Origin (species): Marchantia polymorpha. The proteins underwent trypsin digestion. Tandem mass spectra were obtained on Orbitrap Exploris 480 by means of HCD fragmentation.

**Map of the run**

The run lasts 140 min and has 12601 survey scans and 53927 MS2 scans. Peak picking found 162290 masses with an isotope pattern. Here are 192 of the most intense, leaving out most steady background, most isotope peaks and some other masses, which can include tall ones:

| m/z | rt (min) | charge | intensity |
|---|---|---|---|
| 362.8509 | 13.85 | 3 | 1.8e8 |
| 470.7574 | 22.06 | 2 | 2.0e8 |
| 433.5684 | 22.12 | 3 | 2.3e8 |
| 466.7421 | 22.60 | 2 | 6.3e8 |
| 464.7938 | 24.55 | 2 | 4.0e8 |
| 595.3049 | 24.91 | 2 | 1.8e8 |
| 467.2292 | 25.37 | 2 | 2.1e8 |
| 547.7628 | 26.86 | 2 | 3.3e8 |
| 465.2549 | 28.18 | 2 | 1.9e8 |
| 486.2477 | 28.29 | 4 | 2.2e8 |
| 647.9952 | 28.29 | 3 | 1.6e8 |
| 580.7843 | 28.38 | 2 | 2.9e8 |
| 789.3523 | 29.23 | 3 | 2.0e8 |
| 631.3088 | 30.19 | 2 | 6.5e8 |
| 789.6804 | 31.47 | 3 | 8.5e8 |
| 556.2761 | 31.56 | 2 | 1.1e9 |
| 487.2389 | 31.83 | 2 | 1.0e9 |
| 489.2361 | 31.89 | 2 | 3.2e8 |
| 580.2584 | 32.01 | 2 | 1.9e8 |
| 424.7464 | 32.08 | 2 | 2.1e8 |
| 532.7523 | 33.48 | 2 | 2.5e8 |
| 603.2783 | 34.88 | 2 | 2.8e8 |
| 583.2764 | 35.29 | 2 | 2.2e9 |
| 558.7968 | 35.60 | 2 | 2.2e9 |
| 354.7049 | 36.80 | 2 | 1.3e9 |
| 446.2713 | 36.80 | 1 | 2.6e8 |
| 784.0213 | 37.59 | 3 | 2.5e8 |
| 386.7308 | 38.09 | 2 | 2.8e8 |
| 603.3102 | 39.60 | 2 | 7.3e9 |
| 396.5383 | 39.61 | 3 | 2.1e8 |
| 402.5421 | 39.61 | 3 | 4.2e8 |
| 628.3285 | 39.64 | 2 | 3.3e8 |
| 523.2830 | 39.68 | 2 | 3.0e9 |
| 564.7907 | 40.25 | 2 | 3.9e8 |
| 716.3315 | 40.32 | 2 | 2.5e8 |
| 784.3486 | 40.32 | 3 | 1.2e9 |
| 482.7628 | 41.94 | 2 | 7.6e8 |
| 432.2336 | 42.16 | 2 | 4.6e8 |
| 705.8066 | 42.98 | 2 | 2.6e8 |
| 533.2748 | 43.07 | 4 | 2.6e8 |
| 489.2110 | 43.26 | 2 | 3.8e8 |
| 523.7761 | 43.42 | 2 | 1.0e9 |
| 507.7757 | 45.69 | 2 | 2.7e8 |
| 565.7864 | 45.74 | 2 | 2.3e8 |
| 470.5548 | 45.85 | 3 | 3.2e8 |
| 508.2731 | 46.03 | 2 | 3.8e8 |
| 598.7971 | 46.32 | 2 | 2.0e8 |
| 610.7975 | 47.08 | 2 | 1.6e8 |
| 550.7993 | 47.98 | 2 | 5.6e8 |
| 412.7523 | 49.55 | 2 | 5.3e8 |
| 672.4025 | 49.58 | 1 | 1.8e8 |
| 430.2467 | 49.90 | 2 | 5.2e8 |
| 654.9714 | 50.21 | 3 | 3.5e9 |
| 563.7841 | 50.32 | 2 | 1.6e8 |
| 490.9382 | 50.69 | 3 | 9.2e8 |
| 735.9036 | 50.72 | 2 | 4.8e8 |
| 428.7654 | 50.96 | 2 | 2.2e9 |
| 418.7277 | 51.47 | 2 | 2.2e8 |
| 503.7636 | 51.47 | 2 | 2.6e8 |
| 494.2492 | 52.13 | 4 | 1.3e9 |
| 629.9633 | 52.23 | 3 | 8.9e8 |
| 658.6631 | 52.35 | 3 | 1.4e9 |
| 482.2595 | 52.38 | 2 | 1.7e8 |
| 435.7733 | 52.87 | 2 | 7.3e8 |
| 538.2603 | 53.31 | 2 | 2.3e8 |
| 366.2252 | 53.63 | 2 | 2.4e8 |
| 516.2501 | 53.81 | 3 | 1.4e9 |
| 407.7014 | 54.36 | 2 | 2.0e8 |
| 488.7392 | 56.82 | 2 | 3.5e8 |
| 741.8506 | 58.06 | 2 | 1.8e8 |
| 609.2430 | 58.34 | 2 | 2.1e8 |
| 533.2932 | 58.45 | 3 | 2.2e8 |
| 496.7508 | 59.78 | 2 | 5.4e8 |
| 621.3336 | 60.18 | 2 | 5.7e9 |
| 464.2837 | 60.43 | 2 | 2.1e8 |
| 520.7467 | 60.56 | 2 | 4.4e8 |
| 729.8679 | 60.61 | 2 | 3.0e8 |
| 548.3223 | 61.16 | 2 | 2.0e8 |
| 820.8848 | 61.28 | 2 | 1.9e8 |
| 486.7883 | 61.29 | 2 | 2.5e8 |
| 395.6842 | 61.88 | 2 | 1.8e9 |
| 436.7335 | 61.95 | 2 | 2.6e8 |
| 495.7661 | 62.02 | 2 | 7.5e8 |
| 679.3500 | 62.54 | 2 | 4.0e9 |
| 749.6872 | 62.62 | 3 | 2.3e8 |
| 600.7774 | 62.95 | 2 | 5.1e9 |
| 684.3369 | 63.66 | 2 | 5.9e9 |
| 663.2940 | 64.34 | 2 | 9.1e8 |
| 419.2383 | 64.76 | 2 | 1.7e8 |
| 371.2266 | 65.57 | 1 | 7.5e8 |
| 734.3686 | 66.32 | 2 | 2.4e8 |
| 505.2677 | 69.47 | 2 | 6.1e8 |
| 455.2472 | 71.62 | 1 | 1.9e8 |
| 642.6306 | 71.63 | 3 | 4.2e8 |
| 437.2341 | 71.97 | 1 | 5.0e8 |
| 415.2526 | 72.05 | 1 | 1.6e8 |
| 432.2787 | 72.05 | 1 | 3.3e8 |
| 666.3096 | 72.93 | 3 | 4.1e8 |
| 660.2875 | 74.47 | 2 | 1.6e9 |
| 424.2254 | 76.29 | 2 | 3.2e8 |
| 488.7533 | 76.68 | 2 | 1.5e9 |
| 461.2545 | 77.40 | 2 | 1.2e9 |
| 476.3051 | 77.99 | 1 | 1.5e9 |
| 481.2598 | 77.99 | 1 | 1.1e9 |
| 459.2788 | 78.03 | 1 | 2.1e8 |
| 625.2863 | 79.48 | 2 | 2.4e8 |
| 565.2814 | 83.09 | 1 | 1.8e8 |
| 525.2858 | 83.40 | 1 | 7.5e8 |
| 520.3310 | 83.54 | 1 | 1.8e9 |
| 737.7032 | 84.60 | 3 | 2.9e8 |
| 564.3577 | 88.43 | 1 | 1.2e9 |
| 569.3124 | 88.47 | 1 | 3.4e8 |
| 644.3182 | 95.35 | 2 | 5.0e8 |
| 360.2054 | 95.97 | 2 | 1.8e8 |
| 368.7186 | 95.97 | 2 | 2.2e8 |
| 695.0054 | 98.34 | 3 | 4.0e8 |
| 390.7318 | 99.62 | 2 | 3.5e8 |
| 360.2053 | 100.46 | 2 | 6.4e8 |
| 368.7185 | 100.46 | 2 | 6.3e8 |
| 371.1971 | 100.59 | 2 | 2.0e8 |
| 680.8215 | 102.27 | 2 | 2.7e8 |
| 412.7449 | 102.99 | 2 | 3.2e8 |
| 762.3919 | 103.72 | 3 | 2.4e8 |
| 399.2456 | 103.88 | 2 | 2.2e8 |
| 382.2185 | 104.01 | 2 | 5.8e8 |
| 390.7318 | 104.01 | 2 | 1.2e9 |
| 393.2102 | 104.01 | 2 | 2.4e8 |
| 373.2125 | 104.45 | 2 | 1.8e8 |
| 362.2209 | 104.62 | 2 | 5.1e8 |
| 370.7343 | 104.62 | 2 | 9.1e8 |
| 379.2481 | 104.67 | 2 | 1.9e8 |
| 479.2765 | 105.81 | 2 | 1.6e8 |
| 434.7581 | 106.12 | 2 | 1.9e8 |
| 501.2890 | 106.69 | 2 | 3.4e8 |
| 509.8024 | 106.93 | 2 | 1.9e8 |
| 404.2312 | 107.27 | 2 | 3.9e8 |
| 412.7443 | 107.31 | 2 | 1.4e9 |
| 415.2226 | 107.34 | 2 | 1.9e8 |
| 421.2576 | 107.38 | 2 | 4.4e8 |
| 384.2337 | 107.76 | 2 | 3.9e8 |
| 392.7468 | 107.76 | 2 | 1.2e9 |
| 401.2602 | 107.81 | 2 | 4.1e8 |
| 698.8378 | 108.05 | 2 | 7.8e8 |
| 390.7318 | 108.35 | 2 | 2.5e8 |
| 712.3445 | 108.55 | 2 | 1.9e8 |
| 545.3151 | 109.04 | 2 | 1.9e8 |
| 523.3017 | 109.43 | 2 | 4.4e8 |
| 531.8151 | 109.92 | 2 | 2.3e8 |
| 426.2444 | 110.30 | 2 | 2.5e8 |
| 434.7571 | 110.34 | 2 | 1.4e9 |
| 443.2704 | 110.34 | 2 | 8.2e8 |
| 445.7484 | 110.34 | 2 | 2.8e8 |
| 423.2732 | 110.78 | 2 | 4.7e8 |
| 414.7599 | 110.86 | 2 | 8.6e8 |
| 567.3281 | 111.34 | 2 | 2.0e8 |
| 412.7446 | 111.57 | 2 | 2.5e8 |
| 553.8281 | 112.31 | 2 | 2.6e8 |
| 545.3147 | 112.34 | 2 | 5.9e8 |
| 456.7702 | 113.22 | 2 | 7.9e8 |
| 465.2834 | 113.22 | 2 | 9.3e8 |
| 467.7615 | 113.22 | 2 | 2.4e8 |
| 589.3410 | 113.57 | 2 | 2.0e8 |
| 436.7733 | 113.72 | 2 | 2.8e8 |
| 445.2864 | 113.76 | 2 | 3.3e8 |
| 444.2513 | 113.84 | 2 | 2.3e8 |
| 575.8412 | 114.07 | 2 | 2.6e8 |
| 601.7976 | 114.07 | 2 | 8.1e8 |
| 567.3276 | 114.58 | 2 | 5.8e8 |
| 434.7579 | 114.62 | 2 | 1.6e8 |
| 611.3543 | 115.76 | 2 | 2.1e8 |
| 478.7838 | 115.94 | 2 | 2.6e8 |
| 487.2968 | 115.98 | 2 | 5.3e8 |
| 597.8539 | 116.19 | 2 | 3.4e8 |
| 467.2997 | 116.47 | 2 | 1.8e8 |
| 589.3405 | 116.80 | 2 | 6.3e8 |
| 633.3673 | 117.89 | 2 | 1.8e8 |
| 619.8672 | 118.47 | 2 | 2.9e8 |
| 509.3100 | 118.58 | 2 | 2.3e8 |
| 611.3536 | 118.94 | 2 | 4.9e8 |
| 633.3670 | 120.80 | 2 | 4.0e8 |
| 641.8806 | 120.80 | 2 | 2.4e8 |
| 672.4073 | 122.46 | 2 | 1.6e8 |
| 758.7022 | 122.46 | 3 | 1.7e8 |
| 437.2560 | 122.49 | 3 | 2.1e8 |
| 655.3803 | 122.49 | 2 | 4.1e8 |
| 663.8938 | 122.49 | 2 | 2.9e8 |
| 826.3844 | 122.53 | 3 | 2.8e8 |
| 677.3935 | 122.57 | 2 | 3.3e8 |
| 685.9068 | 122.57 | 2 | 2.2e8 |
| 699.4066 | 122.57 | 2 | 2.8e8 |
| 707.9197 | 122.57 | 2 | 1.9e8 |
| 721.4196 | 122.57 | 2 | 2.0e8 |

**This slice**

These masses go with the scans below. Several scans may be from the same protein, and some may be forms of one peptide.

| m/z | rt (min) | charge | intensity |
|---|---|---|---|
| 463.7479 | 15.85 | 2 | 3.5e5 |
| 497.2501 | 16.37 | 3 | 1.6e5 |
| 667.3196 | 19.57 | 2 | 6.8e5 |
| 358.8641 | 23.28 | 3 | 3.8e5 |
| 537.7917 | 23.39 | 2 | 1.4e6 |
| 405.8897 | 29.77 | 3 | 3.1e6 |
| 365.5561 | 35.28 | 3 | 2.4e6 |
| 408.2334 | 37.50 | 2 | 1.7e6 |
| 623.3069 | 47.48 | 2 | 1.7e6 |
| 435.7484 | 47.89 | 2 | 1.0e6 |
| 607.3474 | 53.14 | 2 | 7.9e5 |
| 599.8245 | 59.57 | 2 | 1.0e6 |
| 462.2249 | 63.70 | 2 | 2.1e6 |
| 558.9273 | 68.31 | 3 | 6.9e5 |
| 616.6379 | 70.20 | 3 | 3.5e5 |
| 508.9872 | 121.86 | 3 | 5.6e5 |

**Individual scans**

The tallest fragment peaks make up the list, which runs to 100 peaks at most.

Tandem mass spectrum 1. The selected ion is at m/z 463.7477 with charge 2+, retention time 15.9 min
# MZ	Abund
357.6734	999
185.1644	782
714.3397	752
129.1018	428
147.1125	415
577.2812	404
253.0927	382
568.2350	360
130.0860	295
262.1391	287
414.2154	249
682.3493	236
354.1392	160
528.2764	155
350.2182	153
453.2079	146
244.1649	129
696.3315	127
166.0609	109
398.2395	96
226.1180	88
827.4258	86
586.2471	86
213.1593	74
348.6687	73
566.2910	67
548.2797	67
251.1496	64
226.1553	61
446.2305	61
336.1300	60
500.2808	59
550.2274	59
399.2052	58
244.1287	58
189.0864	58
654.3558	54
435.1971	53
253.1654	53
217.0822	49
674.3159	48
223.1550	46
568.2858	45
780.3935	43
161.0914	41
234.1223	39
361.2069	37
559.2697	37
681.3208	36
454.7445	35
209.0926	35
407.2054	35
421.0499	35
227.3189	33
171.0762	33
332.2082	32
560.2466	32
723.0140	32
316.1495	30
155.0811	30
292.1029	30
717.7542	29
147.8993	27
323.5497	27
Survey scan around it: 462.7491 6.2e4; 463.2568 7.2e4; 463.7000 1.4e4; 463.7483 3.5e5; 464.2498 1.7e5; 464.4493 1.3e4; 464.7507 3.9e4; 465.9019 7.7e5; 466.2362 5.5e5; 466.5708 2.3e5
What it could be:
1) VIHDTVDK 98%
Fragment matches: y_1+ = 147.1125 | y_2+ = 262.1391 | y_3+ = 361.2069 | y_5+ = 577.2812 | y_6+ = 714.3397 | y_6++ = 357.6734 | y_7+ = 827.4258 | y_7++ = 414.2154 | b_2+ = 213.1593 | b_3+ = 350.2182 | b_5+ = 566.2910 | b_7+ = 780.3935 | y_1-H2O+ = 129.1018 | y_1-NH3+ = 130.0860 | y_2-H2O+ = 244.1287 | y_5-H2O+ = 559.2697 | y_6-H2O+ = 696.3315 | y_6-H2O++ = 348.6687 | b_3-H2O+ = 332.2082 | b_5-H2O+ = 548.2797 | a_2+ = 185.1644 | p-H2O++ = 454.7445 | internal DT-CO = 189.0864 | internal DT = 217.0822 | internal IH-CO = 223.1550 | internal IH = 251.1496 | internal HD = 253.0927 | internal DTV = 316.1495 | internal HDT-H2O = 336.1300 | internal HDT = 354.1392 | internal HDTV = 453.2079

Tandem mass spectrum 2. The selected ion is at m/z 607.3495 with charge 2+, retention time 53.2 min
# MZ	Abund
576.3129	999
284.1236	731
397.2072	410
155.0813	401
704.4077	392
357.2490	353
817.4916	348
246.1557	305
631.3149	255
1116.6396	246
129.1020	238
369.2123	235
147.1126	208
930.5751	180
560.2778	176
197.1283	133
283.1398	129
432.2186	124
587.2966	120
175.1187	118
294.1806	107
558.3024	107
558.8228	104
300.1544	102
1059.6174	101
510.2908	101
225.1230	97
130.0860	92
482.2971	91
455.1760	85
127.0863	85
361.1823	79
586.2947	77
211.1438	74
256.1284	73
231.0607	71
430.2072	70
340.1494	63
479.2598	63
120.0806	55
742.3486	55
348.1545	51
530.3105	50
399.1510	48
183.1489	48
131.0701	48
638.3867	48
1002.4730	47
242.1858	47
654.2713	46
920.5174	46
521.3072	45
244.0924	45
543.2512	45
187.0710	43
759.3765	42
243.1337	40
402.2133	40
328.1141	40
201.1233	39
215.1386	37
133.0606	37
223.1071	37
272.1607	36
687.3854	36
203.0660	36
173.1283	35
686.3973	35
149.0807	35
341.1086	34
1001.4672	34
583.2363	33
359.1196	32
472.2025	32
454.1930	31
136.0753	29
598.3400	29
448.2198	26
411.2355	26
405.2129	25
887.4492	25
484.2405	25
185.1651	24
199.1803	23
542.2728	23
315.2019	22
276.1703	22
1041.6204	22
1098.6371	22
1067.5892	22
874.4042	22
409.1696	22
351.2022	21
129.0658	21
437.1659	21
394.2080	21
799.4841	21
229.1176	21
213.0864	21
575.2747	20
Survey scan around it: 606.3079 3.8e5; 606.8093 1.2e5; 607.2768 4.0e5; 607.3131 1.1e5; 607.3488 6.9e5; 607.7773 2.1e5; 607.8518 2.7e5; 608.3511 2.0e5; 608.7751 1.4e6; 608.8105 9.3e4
What it could be:
1) PGEIIKPGQFK 99%
Fragment matches: y_1+ = 147.1126 | y_2+ = 294.1806 | y_4+ = 479.2598 | y_5+ = 576.3129 | y_6+ = 704.4077 | y_7+ = 817.4916 | y_8+ = 930.5751 | y_9+ = 1059.6174 | y_9++ = 530.3105 | y_10+ = 1116.6396 | y_10++ = 558.8228 | b_2+ = 155.0813 | b_3+ = 284.1236 | b_4+ = 397.2072 | b_5+ = 510.2908 | b_6+ = 638.3867 | b_9+ = 920.5174 | b_10+ = 1067.5892 | y_1-H2O+ = 129.1020 | y_1-NH3+ = 130.0860 | y_2-H2O+ = 276.1703 | y_3-NH3+ = 405.2129 | y_6-NH3+ = 687.3854 | y_9-H2O++ = 521.3072 | y_10-H2O+ = 1098.6371 | a_2+ = 127.0863 | a_3+ = 256.1284 | a_4+ = 369.2123 | a_5+ = 482.2971 | p-H2O++ = 598.3400 | internal GE = 187.0710 | internal EI-CO = 215.1386 | internal EI-H2O = 225.1230 | internal IK = 242.1858 | internal EI = 243.1337 | internal PGQ = 283.1398 | internal GEI = 300.1544 | internal KPGQ = 411.2355 | internal PGQF = 430.2072 | immonium F = 120.0806

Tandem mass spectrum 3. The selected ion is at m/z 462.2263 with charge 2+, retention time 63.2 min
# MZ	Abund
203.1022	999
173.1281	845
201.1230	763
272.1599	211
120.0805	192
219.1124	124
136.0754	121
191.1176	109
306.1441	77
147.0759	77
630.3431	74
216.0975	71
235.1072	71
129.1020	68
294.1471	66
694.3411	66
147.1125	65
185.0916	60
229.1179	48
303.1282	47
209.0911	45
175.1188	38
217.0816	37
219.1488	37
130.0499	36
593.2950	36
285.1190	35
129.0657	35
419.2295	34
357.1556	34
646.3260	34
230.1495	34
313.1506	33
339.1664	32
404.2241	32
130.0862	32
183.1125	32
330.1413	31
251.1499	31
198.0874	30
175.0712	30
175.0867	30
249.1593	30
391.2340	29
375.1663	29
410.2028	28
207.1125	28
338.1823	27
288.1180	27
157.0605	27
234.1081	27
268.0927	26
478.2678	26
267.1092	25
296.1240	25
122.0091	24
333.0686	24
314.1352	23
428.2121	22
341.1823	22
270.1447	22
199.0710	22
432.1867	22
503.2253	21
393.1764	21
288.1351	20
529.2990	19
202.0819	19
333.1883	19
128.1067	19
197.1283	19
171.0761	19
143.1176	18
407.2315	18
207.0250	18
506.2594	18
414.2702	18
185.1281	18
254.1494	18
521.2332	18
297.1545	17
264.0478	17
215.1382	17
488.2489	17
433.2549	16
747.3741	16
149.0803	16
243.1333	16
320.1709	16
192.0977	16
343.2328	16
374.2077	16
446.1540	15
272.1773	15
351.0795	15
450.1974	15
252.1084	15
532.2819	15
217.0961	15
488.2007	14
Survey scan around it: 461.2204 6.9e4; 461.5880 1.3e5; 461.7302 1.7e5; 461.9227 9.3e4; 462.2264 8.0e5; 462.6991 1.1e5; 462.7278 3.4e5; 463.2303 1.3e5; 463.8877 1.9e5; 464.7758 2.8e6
What it could be:
1) SLAFSSQPS 75%
Fragment matches: y_2+ = 203.1022 | b_2+ = 201.1230 | b_3+ = 272.1599 | b_4+ = 419.2295 | b_5+ = 506.2594 | b_6+ = 593.2950 | y_2-H2O+ = 185.0916 | y_3-H2O+ = 313.1506 | y_3-NH3+ = 314.1352 | y_5-NH3+ = 488.2007 | b_2-H2O+ = 183.1125 | b_3-H2O+ = 254.1494 | b_5-H2O+ = 488.2489 | a_2+ = 173.1281 | a_4+ = 391.2340 | a_5+ = 478.2678 | internal SS-CO = 147.0759 | internal SS-H2O = 157.0605 | internal SS = 175.0712 | internal LA = 185.1281 | internal AF-CO = 191.1176 | internal SQ-H2O = 198.0874 | internal FS-CO = 207.1125 | internal SQ = 216.0975 | internal FS-H2O = 217.0961 | internal AF = 219.1124 | internal FS = 235.1072 | internal SSQ-H2O = 285.1190 | internal AFS-H2O = 288.1351 | internal SSQ = 303.1282 | internal AFS = 306.1441 | internal AFSS = 393.1764 | internal FSSQ = 450.1974 | immonium F = 120.0805

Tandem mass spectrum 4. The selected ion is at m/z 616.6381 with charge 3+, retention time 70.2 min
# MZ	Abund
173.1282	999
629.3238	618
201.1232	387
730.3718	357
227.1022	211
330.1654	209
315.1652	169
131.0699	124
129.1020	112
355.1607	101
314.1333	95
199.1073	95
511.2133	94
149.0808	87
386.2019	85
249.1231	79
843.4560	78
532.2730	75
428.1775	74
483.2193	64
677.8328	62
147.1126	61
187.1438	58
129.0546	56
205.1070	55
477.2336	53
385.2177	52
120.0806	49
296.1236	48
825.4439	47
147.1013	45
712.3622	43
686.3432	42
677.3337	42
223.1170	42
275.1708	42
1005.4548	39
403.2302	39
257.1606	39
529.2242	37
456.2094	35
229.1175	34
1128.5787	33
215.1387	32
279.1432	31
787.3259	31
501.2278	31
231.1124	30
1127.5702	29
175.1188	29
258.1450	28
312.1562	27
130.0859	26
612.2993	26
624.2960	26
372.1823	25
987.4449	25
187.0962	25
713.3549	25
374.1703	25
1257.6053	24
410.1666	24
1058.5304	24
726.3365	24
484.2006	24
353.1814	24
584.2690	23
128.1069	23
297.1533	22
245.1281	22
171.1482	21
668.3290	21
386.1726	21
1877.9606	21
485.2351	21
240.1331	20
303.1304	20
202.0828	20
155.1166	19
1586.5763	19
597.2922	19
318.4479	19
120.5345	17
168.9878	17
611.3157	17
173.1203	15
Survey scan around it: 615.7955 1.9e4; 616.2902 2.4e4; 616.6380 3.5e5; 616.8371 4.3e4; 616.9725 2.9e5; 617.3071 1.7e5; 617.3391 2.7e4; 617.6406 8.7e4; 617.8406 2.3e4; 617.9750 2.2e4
What it could be:
1) TVEFPESNTLTPEQQK 99%
Fragment matches: y_1+ = 147.1126 | y_2+ = 275.1708 | y_3+ = 403.2302 | y_4+ = 532.2730 | y_5+ = 629.3238 | y_5++ = 315.1652 | y_6+ = 730.3718 | y_7+ = 843.4560 | y_12++ = 686.3432 | b_2+ = 201.1232 | b_3+ = 330.1654 | b_4+ = 477.2336 | b_9+ = 1005.4548 | y_1-H2O+ = 129.1020 | y_1-NH3+ = 130.0859 | y_2-H2O+ = 257.1606 | y_2-NH3+ = 258.1450 | y_3-H2O+ = 385.2177 | y_3-NH3+ = 386.2019 | y_5-H2O+ = 611.3157 | y_5-NH3+ = 612.2993 | y_6-H2O+ = 712.3622 | y_7-H2O+ = 825.4439 | y_10-H2O+ = 1127.5702 | y_11-NH3+ = 1257.6053 | y_12-H2O++ = 677.3337 | y_12-NH3++ = 677.8328 | b_3-H2O+ = 312.1562 | b_9-H2O+ = 987.4449 | a_2+ = 173.1282 | internal TL-CO = 187.1438 | internal TP = 199.1073 | internal SN = 202.0828 | internal TL = 215.1387 | internal PE = 227.1022 | internal VE = 229.1175 | internal FP = 245.1281 | internal PES-H2O = 296.1236 | internal SNT = 303.1304 | internal PES = 314.1333 | internal PEQ = 355.1607 | internal EFP = 374.1703 | internal PESN = 428.1775 | internal TPEQ = 456.2094 | internal PEQQ = 483.2193 | internal PESNT = 529.2242 | immonium F = 120.0806 | y_10-H2O+ isotope = 1128.5787

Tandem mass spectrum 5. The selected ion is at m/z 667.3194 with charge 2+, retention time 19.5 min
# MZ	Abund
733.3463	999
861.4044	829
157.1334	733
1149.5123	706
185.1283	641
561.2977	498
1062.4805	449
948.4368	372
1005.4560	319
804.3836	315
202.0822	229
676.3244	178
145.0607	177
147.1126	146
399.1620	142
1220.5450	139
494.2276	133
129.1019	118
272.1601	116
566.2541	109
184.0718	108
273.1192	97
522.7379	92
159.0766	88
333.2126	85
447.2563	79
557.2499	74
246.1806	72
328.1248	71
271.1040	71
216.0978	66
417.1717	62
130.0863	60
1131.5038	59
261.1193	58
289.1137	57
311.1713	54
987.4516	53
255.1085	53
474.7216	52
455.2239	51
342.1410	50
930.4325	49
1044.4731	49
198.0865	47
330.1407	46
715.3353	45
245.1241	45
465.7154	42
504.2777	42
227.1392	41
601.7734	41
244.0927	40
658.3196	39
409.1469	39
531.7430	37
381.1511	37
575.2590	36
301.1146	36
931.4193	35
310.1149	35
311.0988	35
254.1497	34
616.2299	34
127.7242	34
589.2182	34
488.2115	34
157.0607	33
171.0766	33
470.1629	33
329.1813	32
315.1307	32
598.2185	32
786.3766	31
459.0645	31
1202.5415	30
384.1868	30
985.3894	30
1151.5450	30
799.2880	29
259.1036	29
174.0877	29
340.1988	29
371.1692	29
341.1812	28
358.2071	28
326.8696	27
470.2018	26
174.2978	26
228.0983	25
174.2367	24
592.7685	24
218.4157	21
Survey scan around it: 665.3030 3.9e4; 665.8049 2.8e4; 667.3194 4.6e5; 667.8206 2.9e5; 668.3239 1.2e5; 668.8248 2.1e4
What it could be:
1) LASGGSGAGDGGNSVK 99%
Fragment matches: y_1+ = 147.1126 | y_2+ = 246.1806 | y_3+ = 333.2126 | y_4+ = 447.2563 | y_5+ = 504.2777 | y_6+ = 561.2977 | y_7+ = 676.3244 | y_8+ = 733.3463 | y_9+ = 804.3836 | y_10+ = 861.4044 | y_11+ = 948.4368 | y_11++ = 474.7216 | y_12+ = 1005.4560 | y_13+ = 1062.4805 | y_13++ = 531.7430 | y_14+ = 1149.5123 | y_14++ = 575.2590 | y_15+ = 1220.5450 | b_2+ = 185.1283 | b_3+ = 272.1601 | b_4+ = 329.1813 | b_9+ = 658.3196 | y_1-H2O+ = 129.1019 | y_1-NH3+ = 130.0863 | y_8-H2O+ = 715.3353 | y_9-H2O+ = 786.3766 | y_11-H2O+ = 930.4325 | y_11-H2O++ = 465.7154 | y_12-H2O+ = 987.4516 | y_12-H2O++ = 494.2276 | y_13-H2O+ = 1044.4731 | y_13-H2O++ = 522.7379 | y_14-H2O+ = 1131.5038 | y_14-H2O++ = 566.2541 | y_15-H2O+ = 1202.5415 | y_15-H2O++ = 601.7734 | b_3-H2O+ = 254.1497 | b_4-H2O+ = 311.1713 | b_6-H2O+ = 455.2239 | a_2+ = 157.1334 | internal SG = 145.0607 | internal AS = 159.0766 | internal NS-CO = 174.0877 | internal NS-H2O = 184.0718 | internal ASG-H2O = 198.0865 | internal NS = 202.0822 | internal ASG = 216.0978 | internal AGD = 244.0927 | internal GNS = 259.1036 | internal ASGG = 273.1192 | internal SGGS = 289.1137 | internal GAGD = 301.1146

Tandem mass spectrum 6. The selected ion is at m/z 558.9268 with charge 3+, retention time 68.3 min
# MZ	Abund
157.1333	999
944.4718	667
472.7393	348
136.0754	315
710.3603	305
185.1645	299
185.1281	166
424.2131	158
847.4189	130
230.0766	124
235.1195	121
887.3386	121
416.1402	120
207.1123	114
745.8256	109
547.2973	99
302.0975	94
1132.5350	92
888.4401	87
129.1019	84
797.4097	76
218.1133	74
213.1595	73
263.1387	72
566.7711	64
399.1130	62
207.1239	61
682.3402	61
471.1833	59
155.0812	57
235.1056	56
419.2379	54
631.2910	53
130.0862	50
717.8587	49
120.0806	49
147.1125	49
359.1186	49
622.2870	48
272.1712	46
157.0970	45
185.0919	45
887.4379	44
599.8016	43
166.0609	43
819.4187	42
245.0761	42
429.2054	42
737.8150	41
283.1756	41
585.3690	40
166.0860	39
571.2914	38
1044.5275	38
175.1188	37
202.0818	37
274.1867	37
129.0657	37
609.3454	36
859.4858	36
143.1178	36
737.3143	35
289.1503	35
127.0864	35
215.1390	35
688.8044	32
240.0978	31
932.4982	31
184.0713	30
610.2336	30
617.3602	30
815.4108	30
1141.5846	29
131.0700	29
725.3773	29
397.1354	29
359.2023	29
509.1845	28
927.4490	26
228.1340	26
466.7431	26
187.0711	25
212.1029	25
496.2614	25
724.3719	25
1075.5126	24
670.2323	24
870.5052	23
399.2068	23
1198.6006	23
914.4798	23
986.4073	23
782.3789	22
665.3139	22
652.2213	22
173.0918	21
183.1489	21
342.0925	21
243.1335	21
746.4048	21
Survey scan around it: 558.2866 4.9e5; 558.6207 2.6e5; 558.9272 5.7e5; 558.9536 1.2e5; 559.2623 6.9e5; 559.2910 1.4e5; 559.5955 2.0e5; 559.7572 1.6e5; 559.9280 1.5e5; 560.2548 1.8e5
What it could be:
1) AINDEGMPHYQRPF 99%
Fragment matches: y_1+ = 166.0860 | y_2+ = 263.1387 | y_3+ = 419.2379 | y_4+ = 547.2973 | y_5+ = 710.3603 | y_6+ = 847.4189 | y_6++ = 424.2131 | y_7+ = 944.4718 | y_7++ = 472.7393 | y_8+ = 1075.5126 | y_9+ = 1132.5350 | y_9++ = 566.7711 | y_10++ = 631.2910 | y_11++ = 688.8044 | y_12++ = 745.8256 | b_2+ = 185.1281 | y_7-NH3+ = 927.4490 | y_10-H2O++ = 622.2870 | y_12-NH3++ = 737.3143 | a_2+ = 157.1333 | internal EG = 187.0711 | internal ND-CO = 202.0818 | internal PH-CO = 207.1239 | internal IN = 228.1340 | internal ND = 230.0766 | internal PH = 235.1195 | internal DE = 245.0761 | internal DEG = 302.0975 | internal NDE = 359.1186 | internal NDEG = 416.1402 | internal PHYQR = 682.3402 | immonium F = 120.0806 | immonium Y = 136.0754 | y_12-NH3++ isotope = 737.8150

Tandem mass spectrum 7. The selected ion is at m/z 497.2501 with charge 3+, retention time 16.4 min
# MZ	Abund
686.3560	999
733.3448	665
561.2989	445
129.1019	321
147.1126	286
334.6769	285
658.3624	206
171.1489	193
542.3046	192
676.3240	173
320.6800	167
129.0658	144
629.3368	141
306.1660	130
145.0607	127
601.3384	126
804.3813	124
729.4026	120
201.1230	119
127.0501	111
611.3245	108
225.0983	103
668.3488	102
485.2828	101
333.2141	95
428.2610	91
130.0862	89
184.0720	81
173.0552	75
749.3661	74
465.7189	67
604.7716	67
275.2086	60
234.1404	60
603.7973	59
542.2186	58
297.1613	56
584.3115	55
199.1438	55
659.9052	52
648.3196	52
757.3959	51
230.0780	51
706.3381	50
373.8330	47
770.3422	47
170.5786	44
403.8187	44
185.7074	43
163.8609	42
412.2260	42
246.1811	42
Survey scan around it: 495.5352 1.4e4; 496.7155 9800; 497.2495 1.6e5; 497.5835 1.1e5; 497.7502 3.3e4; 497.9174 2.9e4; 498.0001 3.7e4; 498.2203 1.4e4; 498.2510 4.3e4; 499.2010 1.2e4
Compared with scan 5, the neutral mass is about 156.10 Da heavier. Recurring here: scan 5's y_1+, y_2+, y_3+, y_6+, y_7+, y_8+ and y_9+. Shifted by that mass: that scan's b_3+ to 428.2610 (b_4+ here), b_4+ to 485.2828 (b_5+ here).
What it could be:
1) RLASGGSGAGDGGNSVK 99%
Fragment matches: y_1+ = 147.1126 | y_2+ = 246.1811 | y_3+ = 333.2141 | y_6+ = 561.2989 | y_7+ = 676.3240 | y_8+ = 733.3448 | y_9+ = 804.3813 | b_4+ = 428.2610 | b_5+ = 485.2828 | b_6+ = 542.3046 | b_7+ = 629.3368 | b_8+ = 686.3560 | b_9+ = 757.3959 | y_1-H2O+ = 129.1019 | y_1-NH3+ = 130.0862 | y_11-H2O++ = 465.7189 | b_5-H2O++ = 234.1404 | b_7-H2O+ = 611.3245 | b_7-H2O++ = 306.1660 | b_8-H2O+ = 668.3488 | b_8-H2O++ = 334.6769 | a_7+ = 601.3384 | a_8+ = 658.3624 | a_9+ = 729.4026 | internal SG-H2O = 127.0501 | internal GA = 129.0658 | internal SG = 145.0607 | internal GD = 173.0552 | internal GDG = 230.0780

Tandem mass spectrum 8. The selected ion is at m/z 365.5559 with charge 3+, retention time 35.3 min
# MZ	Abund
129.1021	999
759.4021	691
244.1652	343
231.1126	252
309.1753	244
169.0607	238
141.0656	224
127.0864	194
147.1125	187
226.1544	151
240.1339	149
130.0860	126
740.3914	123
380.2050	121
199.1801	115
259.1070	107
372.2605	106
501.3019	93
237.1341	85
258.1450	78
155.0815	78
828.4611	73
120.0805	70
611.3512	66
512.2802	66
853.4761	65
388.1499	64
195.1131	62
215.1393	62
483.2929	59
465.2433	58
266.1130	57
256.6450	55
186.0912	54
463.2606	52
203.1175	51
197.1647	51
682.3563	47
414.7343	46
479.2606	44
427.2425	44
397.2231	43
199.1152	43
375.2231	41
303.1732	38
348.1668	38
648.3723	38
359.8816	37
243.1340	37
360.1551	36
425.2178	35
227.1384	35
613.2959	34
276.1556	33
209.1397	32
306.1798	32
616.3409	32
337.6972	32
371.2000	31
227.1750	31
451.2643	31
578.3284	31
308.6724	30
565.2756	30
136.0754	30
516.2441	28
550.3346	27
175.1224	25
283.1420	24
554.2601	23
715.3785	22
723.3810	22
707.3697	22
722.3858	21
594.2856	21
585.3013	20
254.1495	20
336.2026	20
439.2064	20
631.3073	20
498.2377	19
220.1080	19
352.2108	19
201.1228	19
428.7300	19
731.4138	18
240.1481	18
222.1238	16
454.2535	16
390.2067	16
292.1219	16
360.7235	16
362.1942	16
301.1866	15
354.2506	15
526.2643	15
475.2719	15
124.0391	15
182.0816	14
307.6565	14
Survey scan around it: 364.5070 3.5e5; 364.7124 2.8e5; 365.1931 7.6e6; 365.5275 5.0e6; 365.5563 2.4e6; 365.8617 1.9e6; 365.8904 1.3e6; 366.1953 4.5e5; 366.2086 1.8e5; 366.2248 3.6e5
What it could be:
1) KLLEVHVEK 90%
Fragment matches: y_1+ = 147.1125 | y_2+ = 276.1556 | y_3+ = 375.2231 | y_4+ = 512.2802 | y_4++ = 256.6450 | y_5+ = 611.3512 | y_5++ = 306.1798 | y_6+ = 740.3914 | y_7+ = 853.4761 | y_7++ = 427.2425 | b_6++ = 360.7235 | y_1-H2O+ = 129.1021 | y_1-NH3+ = 130.0860 | y_2-H2O+ = 258.1450 | y_6-H2O+ = 722.3858 | y_8-NH3++ = 475.2719 | b_6-NH3++ = 352.2108 | p-NH3+++ = 359.8816

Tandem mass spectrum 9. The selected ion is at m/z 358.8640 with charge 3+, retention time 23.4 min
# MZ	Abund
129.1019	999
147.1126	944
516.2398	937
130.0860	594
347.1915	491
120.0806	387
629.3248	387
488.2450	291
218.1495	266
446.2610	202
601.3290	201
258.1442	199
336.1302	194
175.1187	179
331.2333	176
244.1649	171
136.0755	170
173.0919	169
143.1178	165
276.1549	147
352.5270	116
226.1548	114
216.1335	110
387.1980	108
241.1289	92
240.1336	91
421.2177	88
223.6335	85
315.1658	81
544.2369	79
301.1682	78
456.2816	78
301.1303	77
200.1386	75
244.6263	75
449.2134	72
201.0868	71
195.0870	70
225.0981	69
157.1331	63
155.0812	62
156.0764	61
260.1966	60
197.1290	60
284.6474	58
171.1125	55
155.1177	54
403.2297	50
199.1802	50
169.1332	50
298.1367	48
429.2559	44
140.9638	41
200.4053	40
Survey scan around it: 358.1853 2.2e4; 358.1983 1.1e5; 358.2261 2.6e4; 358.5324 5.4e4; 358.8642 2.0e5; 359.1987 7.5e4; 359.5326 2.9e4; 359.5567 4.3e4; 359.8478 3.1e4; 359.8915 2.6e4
What it could be:
1) TREELVAEK 99%
Fragment matches: y_1+ = 147.1126 | y_2+ = 276.1549 | y_3+ = 347.1915 | y_4+ = 446.2610 | y_4++ = 223.6335 | b_3+ = 387.1980 | b_4+ = 516.2398 | b_5+ = 629.3248 | b_5++ = 315.1658 | y_1-H2O+ = 129.1019 | y_1-NH3+ = 130.0860 | y_2-H2O+ = 258.1442 | b_2-NH3+ = 241.1289 | a_4+ = 488.2450 | a_5+ = 601.3290 | internal VA-CO = 143.1178 | internal VA = 171.1125 | internal AE-CO = 173.0919 | internal AE = 201.0868

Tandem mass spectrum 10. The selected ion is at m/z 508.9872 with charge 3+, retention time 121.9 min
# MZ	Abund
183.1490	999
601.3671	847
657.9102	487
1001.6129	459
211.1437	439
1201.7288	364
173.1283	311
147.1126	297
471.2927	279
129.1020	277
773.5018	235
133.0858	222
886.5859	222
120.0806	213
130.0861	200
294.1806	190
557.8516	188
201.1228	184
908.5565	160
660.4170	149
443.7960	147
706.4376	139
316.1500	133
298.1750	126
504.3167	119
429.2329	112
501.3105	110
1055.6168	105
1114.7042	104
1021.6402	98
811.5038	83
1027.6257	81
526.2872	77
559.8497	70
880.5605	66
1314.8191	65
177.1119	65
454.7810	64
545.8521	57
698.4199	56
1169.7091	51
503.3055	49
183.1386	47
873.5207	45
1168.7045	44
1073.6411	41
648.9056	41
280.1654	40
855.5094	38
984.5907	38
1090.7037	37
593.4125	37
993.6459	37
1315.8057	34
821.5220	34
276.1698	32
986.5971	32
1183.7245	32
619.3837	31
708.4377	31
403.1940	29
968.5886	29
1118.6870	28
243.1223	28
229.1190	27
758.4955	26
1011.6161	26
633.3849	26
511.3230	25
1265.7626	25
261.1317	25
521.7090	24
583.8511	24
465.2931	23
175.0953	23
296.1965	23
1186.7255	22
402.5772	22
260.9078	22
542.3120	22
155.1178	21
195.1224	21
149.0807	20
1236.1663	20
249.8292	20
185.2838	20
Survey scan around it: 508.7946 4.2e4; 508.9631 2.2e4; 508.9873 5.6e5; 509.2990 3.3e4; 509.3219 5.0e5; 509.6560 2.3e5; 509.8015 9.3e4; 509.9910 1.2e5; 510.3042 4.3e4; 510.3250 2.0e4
What it could be:
1) LPLSLDLLRPIFK 99%
Fragment matches: y_1+ = 147.1126 | y_2+ = 294.1806 | y_4+ = 504.3167 | y_5+ = 660.4170 | y_6+ = 773.5018 | y_7+ = 886.5859 | y_7++ = 443.7960 | y_8+ = 1001.6129 | y_8++ = 501.3105 | y_9+ = 1114.7042 | y_9++ = 557.8516 | y_10+ = 1201.7288 | y_10++ = 601.3671 | y_11+ = 1314.8191 | y_11++ = 657.9102 | y_12++ = 706.4376 | y_12+++ = 471.2927 | b_2+ = 211.1437 | b_9+ = 1021.6402 | b_9++ = 511.3230 | b_10+ = 1118.6870 | b_10++ = 559.8497 | y_1-H2O+ = 129.1020 | y_1-NH3+ = 130.0861 | y_2-H2O+ = 276.1698 | y_8-NH3+ = 984.5907 | y_10-H2O+ = 1183.7245 | y_11-H2O++ = 648.9056 | a_2+ = 183.1490 | a_9+ = 993.6459 | a_10+ = 1090.7037 | internal LS-CO = 173.1283 | internal LS = 201.1228 | internal LD = 229.1190 | internal PLS-H2O = 280.1654 | internal PLS = 298.1750 | internal SLD = 316.1500 | internal LSLD = 429.2329 | internal PLSLD = 526.2872 | immonium F = 120.0806

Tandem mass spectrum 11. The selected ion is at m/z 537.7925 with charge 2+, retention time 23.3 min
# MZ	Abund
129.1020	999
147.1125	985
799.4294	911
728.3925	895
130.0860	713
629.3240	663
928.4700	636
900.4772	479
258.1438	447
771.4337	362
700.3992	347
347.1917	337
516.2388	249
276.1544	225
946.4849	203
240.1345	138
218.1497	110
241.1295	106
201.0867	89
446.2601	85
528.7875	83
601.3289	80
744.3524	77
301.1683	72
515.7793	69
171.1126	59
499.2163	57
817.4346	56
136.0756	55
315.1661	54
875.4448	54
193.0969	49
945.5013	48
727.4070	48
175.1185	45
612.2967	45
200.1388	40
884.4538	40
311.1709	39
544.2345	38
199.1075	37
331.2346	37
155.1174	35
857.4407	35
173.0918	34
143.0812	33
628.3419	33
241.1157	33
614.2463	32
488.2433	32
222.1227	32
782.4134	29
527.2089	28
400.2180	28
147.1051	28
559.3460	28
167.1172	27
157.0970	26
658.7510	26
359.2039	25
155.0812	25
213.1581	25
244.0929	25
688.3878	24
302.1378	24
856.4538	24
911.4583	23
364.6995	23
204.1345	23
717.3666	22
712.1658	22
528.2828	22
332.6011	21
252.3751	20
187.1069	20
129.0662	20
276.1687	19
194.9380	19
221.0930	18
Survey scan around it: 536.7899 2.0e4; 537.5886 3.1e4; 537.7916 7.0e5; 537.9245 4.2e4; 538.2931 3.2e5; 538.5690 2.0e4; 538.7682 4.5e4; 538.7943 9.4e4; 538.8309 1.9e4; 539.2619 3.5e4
The same neutral mass as scan 9, at another charge and at about the same time. Recurring here: scan 9's b_4+, b_5+, b_5++, y_1+, y_2+, y_3+ and y_4+.
What it could be:
1) TREELVAEK 99%
Fragment matches: y_1+ = 147.1125 | y_2+ = 276.1544 | y_3+ = 347.1917 | y_4+ = 446.2601 | y_5+ = 559.3460 | y_6+ = 688.3878 | y_7+ = 817.4346 | b_4+ = 516.2388 | b_5+ = 629.3240 | b_5++ = 315.1661 | b_6+ = 728.3925 | b_6++ = 364.6995 | b_7+ = 799.4294 | b_7++ = 400.2180 | b_8+ = 928.4700 | y_1-H2O+ = 129.1020 | y_1-NH3+ = 130.0860 | y_2-H2O+ = 258.1438 | b_2-NH3+ = 241.1295 | b_4-NH3+ = 499.2163 | b_5-NH3+ = 612.2967 | a_3+ = 359.2039 | a_4+ = 488.2433 | a_5+ = 601.3289 | a_6+ = 700.3992 | a_7+ = 771.4337 | a_8+ = 900.4772 | p-H2O++ = 528.7875 | internal VA = 171.1126 | internal AE-CO = 173.0918 | internal AE = 201.0867 | internal LV = 213.1581

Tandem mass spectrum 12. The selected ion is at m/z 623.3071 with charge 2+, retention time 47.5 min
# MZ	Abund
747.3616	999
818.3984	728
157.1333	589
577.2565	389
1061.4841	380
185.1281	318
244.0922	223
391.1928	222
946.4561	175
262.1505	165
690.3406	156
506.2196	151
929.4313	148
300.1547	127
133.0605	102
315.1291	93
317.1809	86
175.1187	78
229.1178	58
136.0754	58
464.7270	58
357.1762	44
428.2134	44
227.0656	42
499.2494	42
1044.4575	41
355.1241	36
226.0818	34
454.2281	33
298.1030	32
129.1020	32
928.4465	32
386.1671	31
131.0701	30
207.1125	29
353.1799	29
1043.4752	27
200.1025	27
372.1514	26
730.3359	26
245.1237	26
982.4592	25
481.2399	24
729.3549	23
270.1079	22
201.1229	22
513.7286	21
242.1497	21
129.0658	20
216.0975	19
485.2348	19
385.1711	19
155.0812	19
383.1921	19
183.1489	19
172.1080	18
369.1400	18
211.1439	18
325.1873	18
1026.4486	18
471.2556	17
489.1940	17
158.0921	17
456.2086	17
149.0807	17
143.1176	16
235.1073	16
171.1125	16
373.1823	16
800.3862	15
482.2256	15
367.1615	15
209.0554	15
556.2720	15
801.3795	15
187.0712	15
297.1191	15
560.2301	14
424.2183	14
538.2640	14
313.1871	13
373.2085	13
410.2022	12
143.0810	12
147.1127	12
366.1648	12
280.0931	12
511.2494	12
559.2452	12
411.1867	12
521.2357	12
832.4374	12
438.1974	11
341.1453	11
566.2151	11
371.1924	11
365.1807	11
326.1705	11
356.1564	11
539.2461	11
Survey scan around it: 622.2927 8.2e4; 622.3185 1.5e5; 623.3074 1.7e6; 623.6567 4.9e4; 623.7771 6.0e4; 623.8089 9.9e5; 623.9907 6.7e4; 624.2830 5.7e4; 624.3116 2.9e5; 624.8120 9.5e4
What it could be:
1) ALDQAGLADESR 99%
Fragment matches: y_1+ = 175.1187 | y_2+ = 262.1505 | y_3+ = 391.1928 | y_4+ = 506.2196 | y_5+ = 577.2565 | y_6+ = 690.3406 | y_7+ = 747.3616 | y_8+ = 818.3984 | y_9+ = 946.4561 | y_10+ = 1061.4841 | b_2+ = 185.1281 | b_3+ = 300.1547 | b_4+ = 428.2134 | b_5+ = 499.2494 | b_6+ = 556.2720 | y_1-NH3+ = 158.0921 | y_2-NH3+ = 245.1237 | y_3-H2O+ = 373.1823 | y_4-NH3+ = 489.1940 | y_5-H2O+ = 559.2452 | y_5-NH3+ = 560.2301 | y_7-H2O+ = 729.3549 | y_7-NH3+ = 730.3359 | y_7-H2O++ = 365.1807 | y_8-H2O+ = 800.3862 | y_8-NH3+ = 801.3795 | y_9-H2O+ = 928.4465 | y_9-NH3+ = 929.4313 | y_9-H2O++ = 464.7270 | y_10-H2O+ = 1043.4752 | y_10-NH3+ = 1044.4575 | b_4-H2O+ = 410.2022 | b_4-NH3+ = 411.1867 | b_5-H2O+ = 481.2399 | b_5-NH3+ = 482.2256 | b_6-H2O+ = 538.2640 | b_6-NH3+ = 539.2461 | a_2+ = 157.1333 | a_5+ = 471.2556 | internal AG = 129.0658 | internal GL-CO = 143.1176 | internal GL = 171.1125 | internal QA-CO = 172.1080 | internal AD = 187.0712 | internal QA = 200.1025 | internal LD-CO = 201.1229 | internal DQ-CO = 216.0975 | internal LD = 229.1178 | internal AGL = 242.1497 | internal DQ = 244.0922 | internal AGLA = 313.1871 | internal DQA = 315.1291 | internal LDQ = 357.1762 | internal DQAG = 372.1514

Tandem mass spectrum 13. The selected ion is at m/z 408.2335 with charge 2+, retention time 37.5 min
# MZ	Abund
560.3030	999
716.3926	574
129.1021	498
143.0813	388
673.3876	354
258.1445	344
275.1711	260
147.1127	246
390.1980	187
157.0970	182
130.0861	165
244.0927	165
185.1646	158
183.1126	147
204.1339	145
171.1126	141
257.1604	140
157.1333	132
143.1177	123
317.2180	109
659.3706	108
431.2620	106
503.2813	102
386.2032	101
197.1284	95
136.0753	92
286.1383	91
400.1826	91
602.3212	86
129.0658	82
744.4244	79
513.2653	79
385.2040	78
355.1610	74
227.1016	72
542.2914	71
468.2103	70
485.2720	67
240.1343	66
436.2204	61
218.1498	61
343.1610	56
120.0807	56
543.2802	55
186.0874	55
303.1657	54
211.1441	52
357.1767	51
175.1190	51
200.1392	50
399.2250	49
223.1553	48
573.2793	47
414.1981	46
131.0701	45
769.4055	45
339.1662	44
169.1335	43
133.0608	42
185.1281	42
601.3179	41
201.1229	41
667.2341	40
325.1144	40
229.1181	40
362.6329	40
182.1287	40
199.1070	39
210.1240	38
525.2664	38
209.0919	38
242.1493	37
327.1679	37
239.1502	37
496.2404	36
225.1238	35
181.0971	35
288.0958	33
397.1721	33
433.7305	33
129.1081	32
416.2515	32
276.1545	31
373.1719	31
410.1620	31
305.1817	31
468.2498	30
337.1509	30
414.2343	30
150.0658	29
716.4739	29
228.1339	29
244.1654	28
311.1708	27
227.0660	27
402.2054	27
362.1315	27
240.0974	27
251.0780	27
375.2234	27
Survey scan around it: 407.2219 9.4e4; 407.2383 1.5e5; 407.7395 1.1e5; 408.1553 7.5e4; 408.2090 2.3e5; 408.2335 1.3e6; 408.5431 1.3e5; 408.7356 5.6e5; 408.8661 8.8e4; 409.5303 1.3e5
What it could be: no peptide assigned

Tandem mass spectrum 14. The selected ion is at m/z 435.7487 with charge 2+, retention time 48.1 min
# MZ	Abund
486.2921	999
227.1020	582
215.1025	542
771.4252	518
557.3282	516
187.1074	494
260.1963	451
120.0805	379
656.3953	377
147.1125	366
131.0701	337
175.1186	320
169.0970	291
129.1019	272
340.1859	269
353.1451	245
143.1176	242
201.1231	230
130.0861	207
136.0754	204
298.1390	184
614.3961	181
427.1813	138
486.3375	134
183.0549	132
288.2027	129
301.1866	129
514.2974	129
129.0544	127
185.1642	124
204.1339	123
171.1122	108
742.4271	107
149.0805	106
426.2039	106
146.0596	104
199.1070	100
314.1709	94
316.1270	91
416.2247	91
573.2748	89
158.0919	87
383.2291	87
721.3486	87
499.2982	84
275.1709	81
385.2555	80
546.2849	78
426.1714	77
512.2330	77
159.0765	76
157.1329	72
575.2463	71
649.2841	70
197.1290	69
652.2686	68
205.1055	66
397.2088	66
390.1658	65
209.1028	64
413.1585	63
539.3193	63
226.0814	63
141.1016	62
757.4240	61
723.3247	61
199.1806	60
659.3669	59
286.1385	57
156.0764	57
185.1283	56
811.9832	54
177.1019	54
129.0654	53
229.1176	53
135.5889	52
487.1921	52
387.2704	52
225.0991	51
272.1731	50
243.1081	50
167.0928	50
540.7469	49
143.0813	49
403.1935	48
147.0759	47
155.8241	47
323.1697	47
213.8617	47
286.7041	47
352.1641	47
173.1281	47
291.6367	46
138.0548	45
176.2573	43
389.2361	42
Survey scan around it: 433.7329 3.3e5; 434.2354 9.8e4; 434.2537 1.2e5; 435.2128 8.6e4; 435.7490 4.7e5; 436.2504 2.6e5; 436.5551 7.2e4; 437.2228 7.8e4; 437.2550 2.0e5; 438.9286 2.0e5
What it could be: no confident match

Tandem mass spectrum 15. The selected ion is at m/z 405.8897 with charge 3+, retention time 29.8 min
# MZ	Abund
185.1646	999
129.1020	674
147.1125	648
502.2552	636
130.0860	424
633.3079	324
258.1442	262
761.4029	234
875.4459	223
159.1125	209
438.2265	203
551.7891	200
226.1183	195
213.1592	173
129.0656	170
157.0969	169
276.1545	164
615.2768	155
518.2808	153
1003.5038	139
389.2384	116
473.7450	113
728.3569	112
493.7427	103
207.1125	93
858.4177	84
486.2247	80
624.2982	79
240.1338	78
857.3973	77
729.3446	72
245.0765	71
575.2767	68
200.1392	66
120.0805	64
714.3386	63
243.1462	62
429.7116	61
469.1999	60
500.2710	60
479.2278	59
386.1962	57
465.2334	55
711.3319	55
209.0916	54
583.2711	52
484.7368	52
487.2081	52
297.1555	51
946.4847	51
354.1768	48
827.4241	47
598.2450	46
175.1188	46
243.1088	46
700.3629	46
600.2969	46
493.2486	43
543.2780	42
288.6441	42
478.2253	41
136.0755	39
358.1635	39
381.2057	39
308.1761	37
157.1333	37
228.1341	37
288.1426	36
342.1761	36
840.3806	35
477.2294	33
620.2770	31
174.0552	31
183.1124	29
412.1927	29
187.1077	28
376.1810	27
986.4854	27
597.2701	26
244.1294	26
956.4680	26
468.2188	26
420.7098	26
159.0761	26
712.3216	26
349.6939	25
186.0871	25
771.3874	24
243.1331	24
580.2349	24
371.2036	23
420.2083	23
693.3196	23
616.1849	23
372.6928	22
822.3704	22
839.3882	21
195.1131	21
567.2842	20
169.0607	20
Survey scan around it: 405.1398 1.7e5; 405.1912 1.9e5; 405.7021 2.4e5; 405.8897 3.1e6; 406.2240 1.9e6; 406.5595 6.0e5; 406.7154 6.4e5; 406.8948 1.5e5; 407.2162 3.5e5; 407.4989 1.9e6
What it could be:
1) IVGANKDELEK 99%
Fragment matches: y_1+ = 147.1125 | y_2+ = 276.1545 | y_3+ = 389.2384 | y_4+ = 518.2808 | y_5+ = 633.3079 | y_6+ = 761.4029 | y_6++ = 381.2057 | y_7+ = 875.4459 | y_7++ = 438.2265 | y_8+ = 946.4847 | y_8++ = 473.7450 | y_9+ = 1003.5038 | y_9++ = 502.2552 | y_10++ = 551.7891 | b_2+ = 213.1592 | b_7++ = 349.6939 | b_8+ = 827.4241 | y_1-H2O+ = 129.1020 | y_1-NH3+ = 130.0860 | y_2-H2O+ = 258.1442 | y_4-H2O+ = 500.2710 | y_6-NH3++ = 372.6928 | y_7-NH3+ = 858.4177 | y_7-NH3++ = 429.7116 | y_8-NH3++ = 465.2334 | y_9-NH3+ = 986.4854 | y_9-H2O++ = 493.2486 | y_9-NH3++ = 493.7427 | y_10-NH3++ = 543.2780 | a_2+ = 185.1646 | internal GA = 129.0656 | internal VG = 157.0969 | internal AN = 186.0871 | internal VGA = 228.1341 | internal GAN = 243.1088 | internal EL = 243.1331 | internal NK = 243.1462 | internal KD = 244.1294 | internal DE = 245.0765 | internal VGAN = 342.1761 | internal GANK = 371.2036

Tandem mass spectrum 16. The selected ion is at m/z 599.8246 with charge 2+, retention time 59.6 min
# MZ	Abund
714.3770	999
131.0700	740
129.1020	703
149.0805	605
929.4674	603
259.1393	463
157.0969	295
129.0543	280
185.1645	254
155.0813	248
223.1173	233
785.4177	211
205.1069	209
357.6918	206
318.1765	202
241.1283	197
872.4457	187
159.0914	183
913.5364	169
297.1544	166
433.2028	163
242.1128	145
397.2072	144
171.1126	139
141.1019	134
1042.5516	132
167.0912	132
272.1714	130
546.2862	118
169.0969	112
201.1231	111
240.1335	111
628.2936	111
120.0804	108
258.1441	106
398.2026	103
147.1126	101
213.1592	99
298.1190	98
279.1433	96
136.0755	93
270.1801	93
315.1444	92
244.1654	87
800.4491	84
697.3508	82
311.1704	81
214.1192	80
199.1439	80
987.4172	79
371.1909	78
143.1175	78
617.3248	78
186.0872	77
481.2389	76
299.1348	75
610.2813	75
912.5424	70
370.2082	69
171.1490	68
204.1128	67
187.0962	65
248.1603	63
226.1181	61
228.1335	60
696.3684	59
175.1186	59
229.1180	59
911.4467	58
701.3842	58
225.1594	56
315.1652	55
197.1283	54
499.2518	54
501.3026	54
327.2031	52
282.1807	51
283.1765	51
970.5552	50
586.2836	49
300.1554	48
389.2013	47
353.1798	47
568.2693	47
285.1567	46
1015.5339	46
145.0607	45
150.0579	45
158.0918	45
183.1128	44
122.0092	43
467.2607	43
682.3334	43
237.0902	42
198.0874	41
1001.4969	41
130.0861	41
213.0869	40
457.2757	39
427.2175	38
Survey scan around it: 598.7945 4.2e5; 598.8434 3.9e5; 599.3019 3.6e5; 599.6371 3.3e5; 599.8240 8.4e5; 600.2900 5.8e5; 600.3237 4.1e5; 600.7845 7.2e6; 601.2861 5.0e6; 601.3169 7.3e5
What it could be:
1) GVLGSAPALDGNK 99%
Fragment matches: y_1+ = 147.1126 | y_3+ = 318.1765 | y_4+ = 433.2028 | y_5+ = 546.2862 | y_6+ = 617.3248 | y_7+ = 714.3770 | y_7++ = 357.6918 | y_8+ = 785.4177 | y_9+ = 872.4457 | y_10+ = 929.4674 | y_11+ = 1042.5516 | b_2+ = 157.0969 | b_3+ = 270.1801 | b_4+ = 327.2031 | y_1-NH3+ = 130.0861 | y_7-H2O+ = 696.3684 | y_7-NH3+ = 697.3508 | b_6-H2O+ = 467.2607 | a_2+ = 129.1020 | internal APA = 240.1335 | internal LGS = 258.1441 | internal PAL = 282.1807 | internal ALD = 300.1554 | internal PALD = 397.2072 | internal PALDGN = 568.2693

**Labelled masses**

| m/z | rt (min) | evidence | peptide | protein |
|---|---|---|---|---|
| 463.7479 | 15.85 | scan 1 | VIHDTVDK | Glucose-6-phosphate isomerase (A0A176WKM1) |
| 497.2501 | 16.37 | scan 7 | RLASGGSGAGDGGNSVK | FACT complex subunit (A0A176VWB1) |
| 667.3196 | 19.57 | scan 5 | LASGGSGAGDGGNSVK | FACT complex subunit (A0A176VWB1) |
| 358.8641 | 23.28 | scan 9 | TREELVAEK | Glucose-6-phosphate isomerase (A0A176WKM1) |
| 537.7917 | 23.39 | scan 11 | TREELVAEK | Glucose-6-phosphate isomerase (A0A176WKM1) |
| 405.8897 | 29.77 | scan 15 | IVGANKDELEK | Thioredoxin domain-containing protein (A0AAF6AXI0) |
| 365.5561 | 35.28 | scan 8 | KLLEVHVEK | Uncharacterized protein (A0AAF6BDF6) |
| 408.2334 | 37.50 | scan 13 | no label | - |
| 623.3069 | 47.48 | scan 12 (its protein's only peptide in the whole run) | ALDQAGLADESR | Histone deacetylase domain-containing protein (A0AAF6AKA0) (rests on one peptide) |
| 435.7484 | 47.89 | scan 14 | no label | - |
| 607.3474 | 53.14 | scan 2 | PGEIIKPGQFK | Uncharacterized protein (A0AAF6BDF6) |
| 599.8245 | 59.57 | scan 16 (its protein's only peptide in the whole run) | GVLGSAPALDGNK | RNA helicase (A0AAF6BKN8) (rests on one peptide) |
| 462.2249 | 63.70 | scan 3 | SLAFSSQPS (uncertain) | Thioredoxin domain-containing protein (A0AAF6AXI0), if the peptide is right |
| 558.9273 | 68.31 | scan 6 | AINDEGMPHYQRPF | Uncharacterized protein (A0AAF6BDF6) |
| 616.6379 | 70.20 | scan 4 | TVEFPESNTLTPEQQK | Uncharacterized protein (A0AAF6BDF6) |
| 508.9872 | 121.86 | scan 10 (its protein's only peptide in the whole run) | LPLSLDLLRPIFK | Hyccin (A0A176WPQ9) (rests on one peptide) |

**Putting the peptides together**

- Scans 1, 9 and 11: 2 peptides of Glucose-6-phosphate isomerase (AXG93_4893s1020, A0A176WKM1). These scans cover residues 134-141 and 523-531 of its 653 residues.
- Scans 2, 4, 6 and 8: 4 peptides of Uncharacterized protein (Mp_5g00390, A0AAF6BDF6). These scans cover residues 222-230, 307-331 and 341-356 of its 421 residues.
- Scans 5 and 7: 2 peptides of FACT complex subunit (AXG93_522s1060, A0A176VWB1). These scans cover residues 570-586 of its 1120 residues.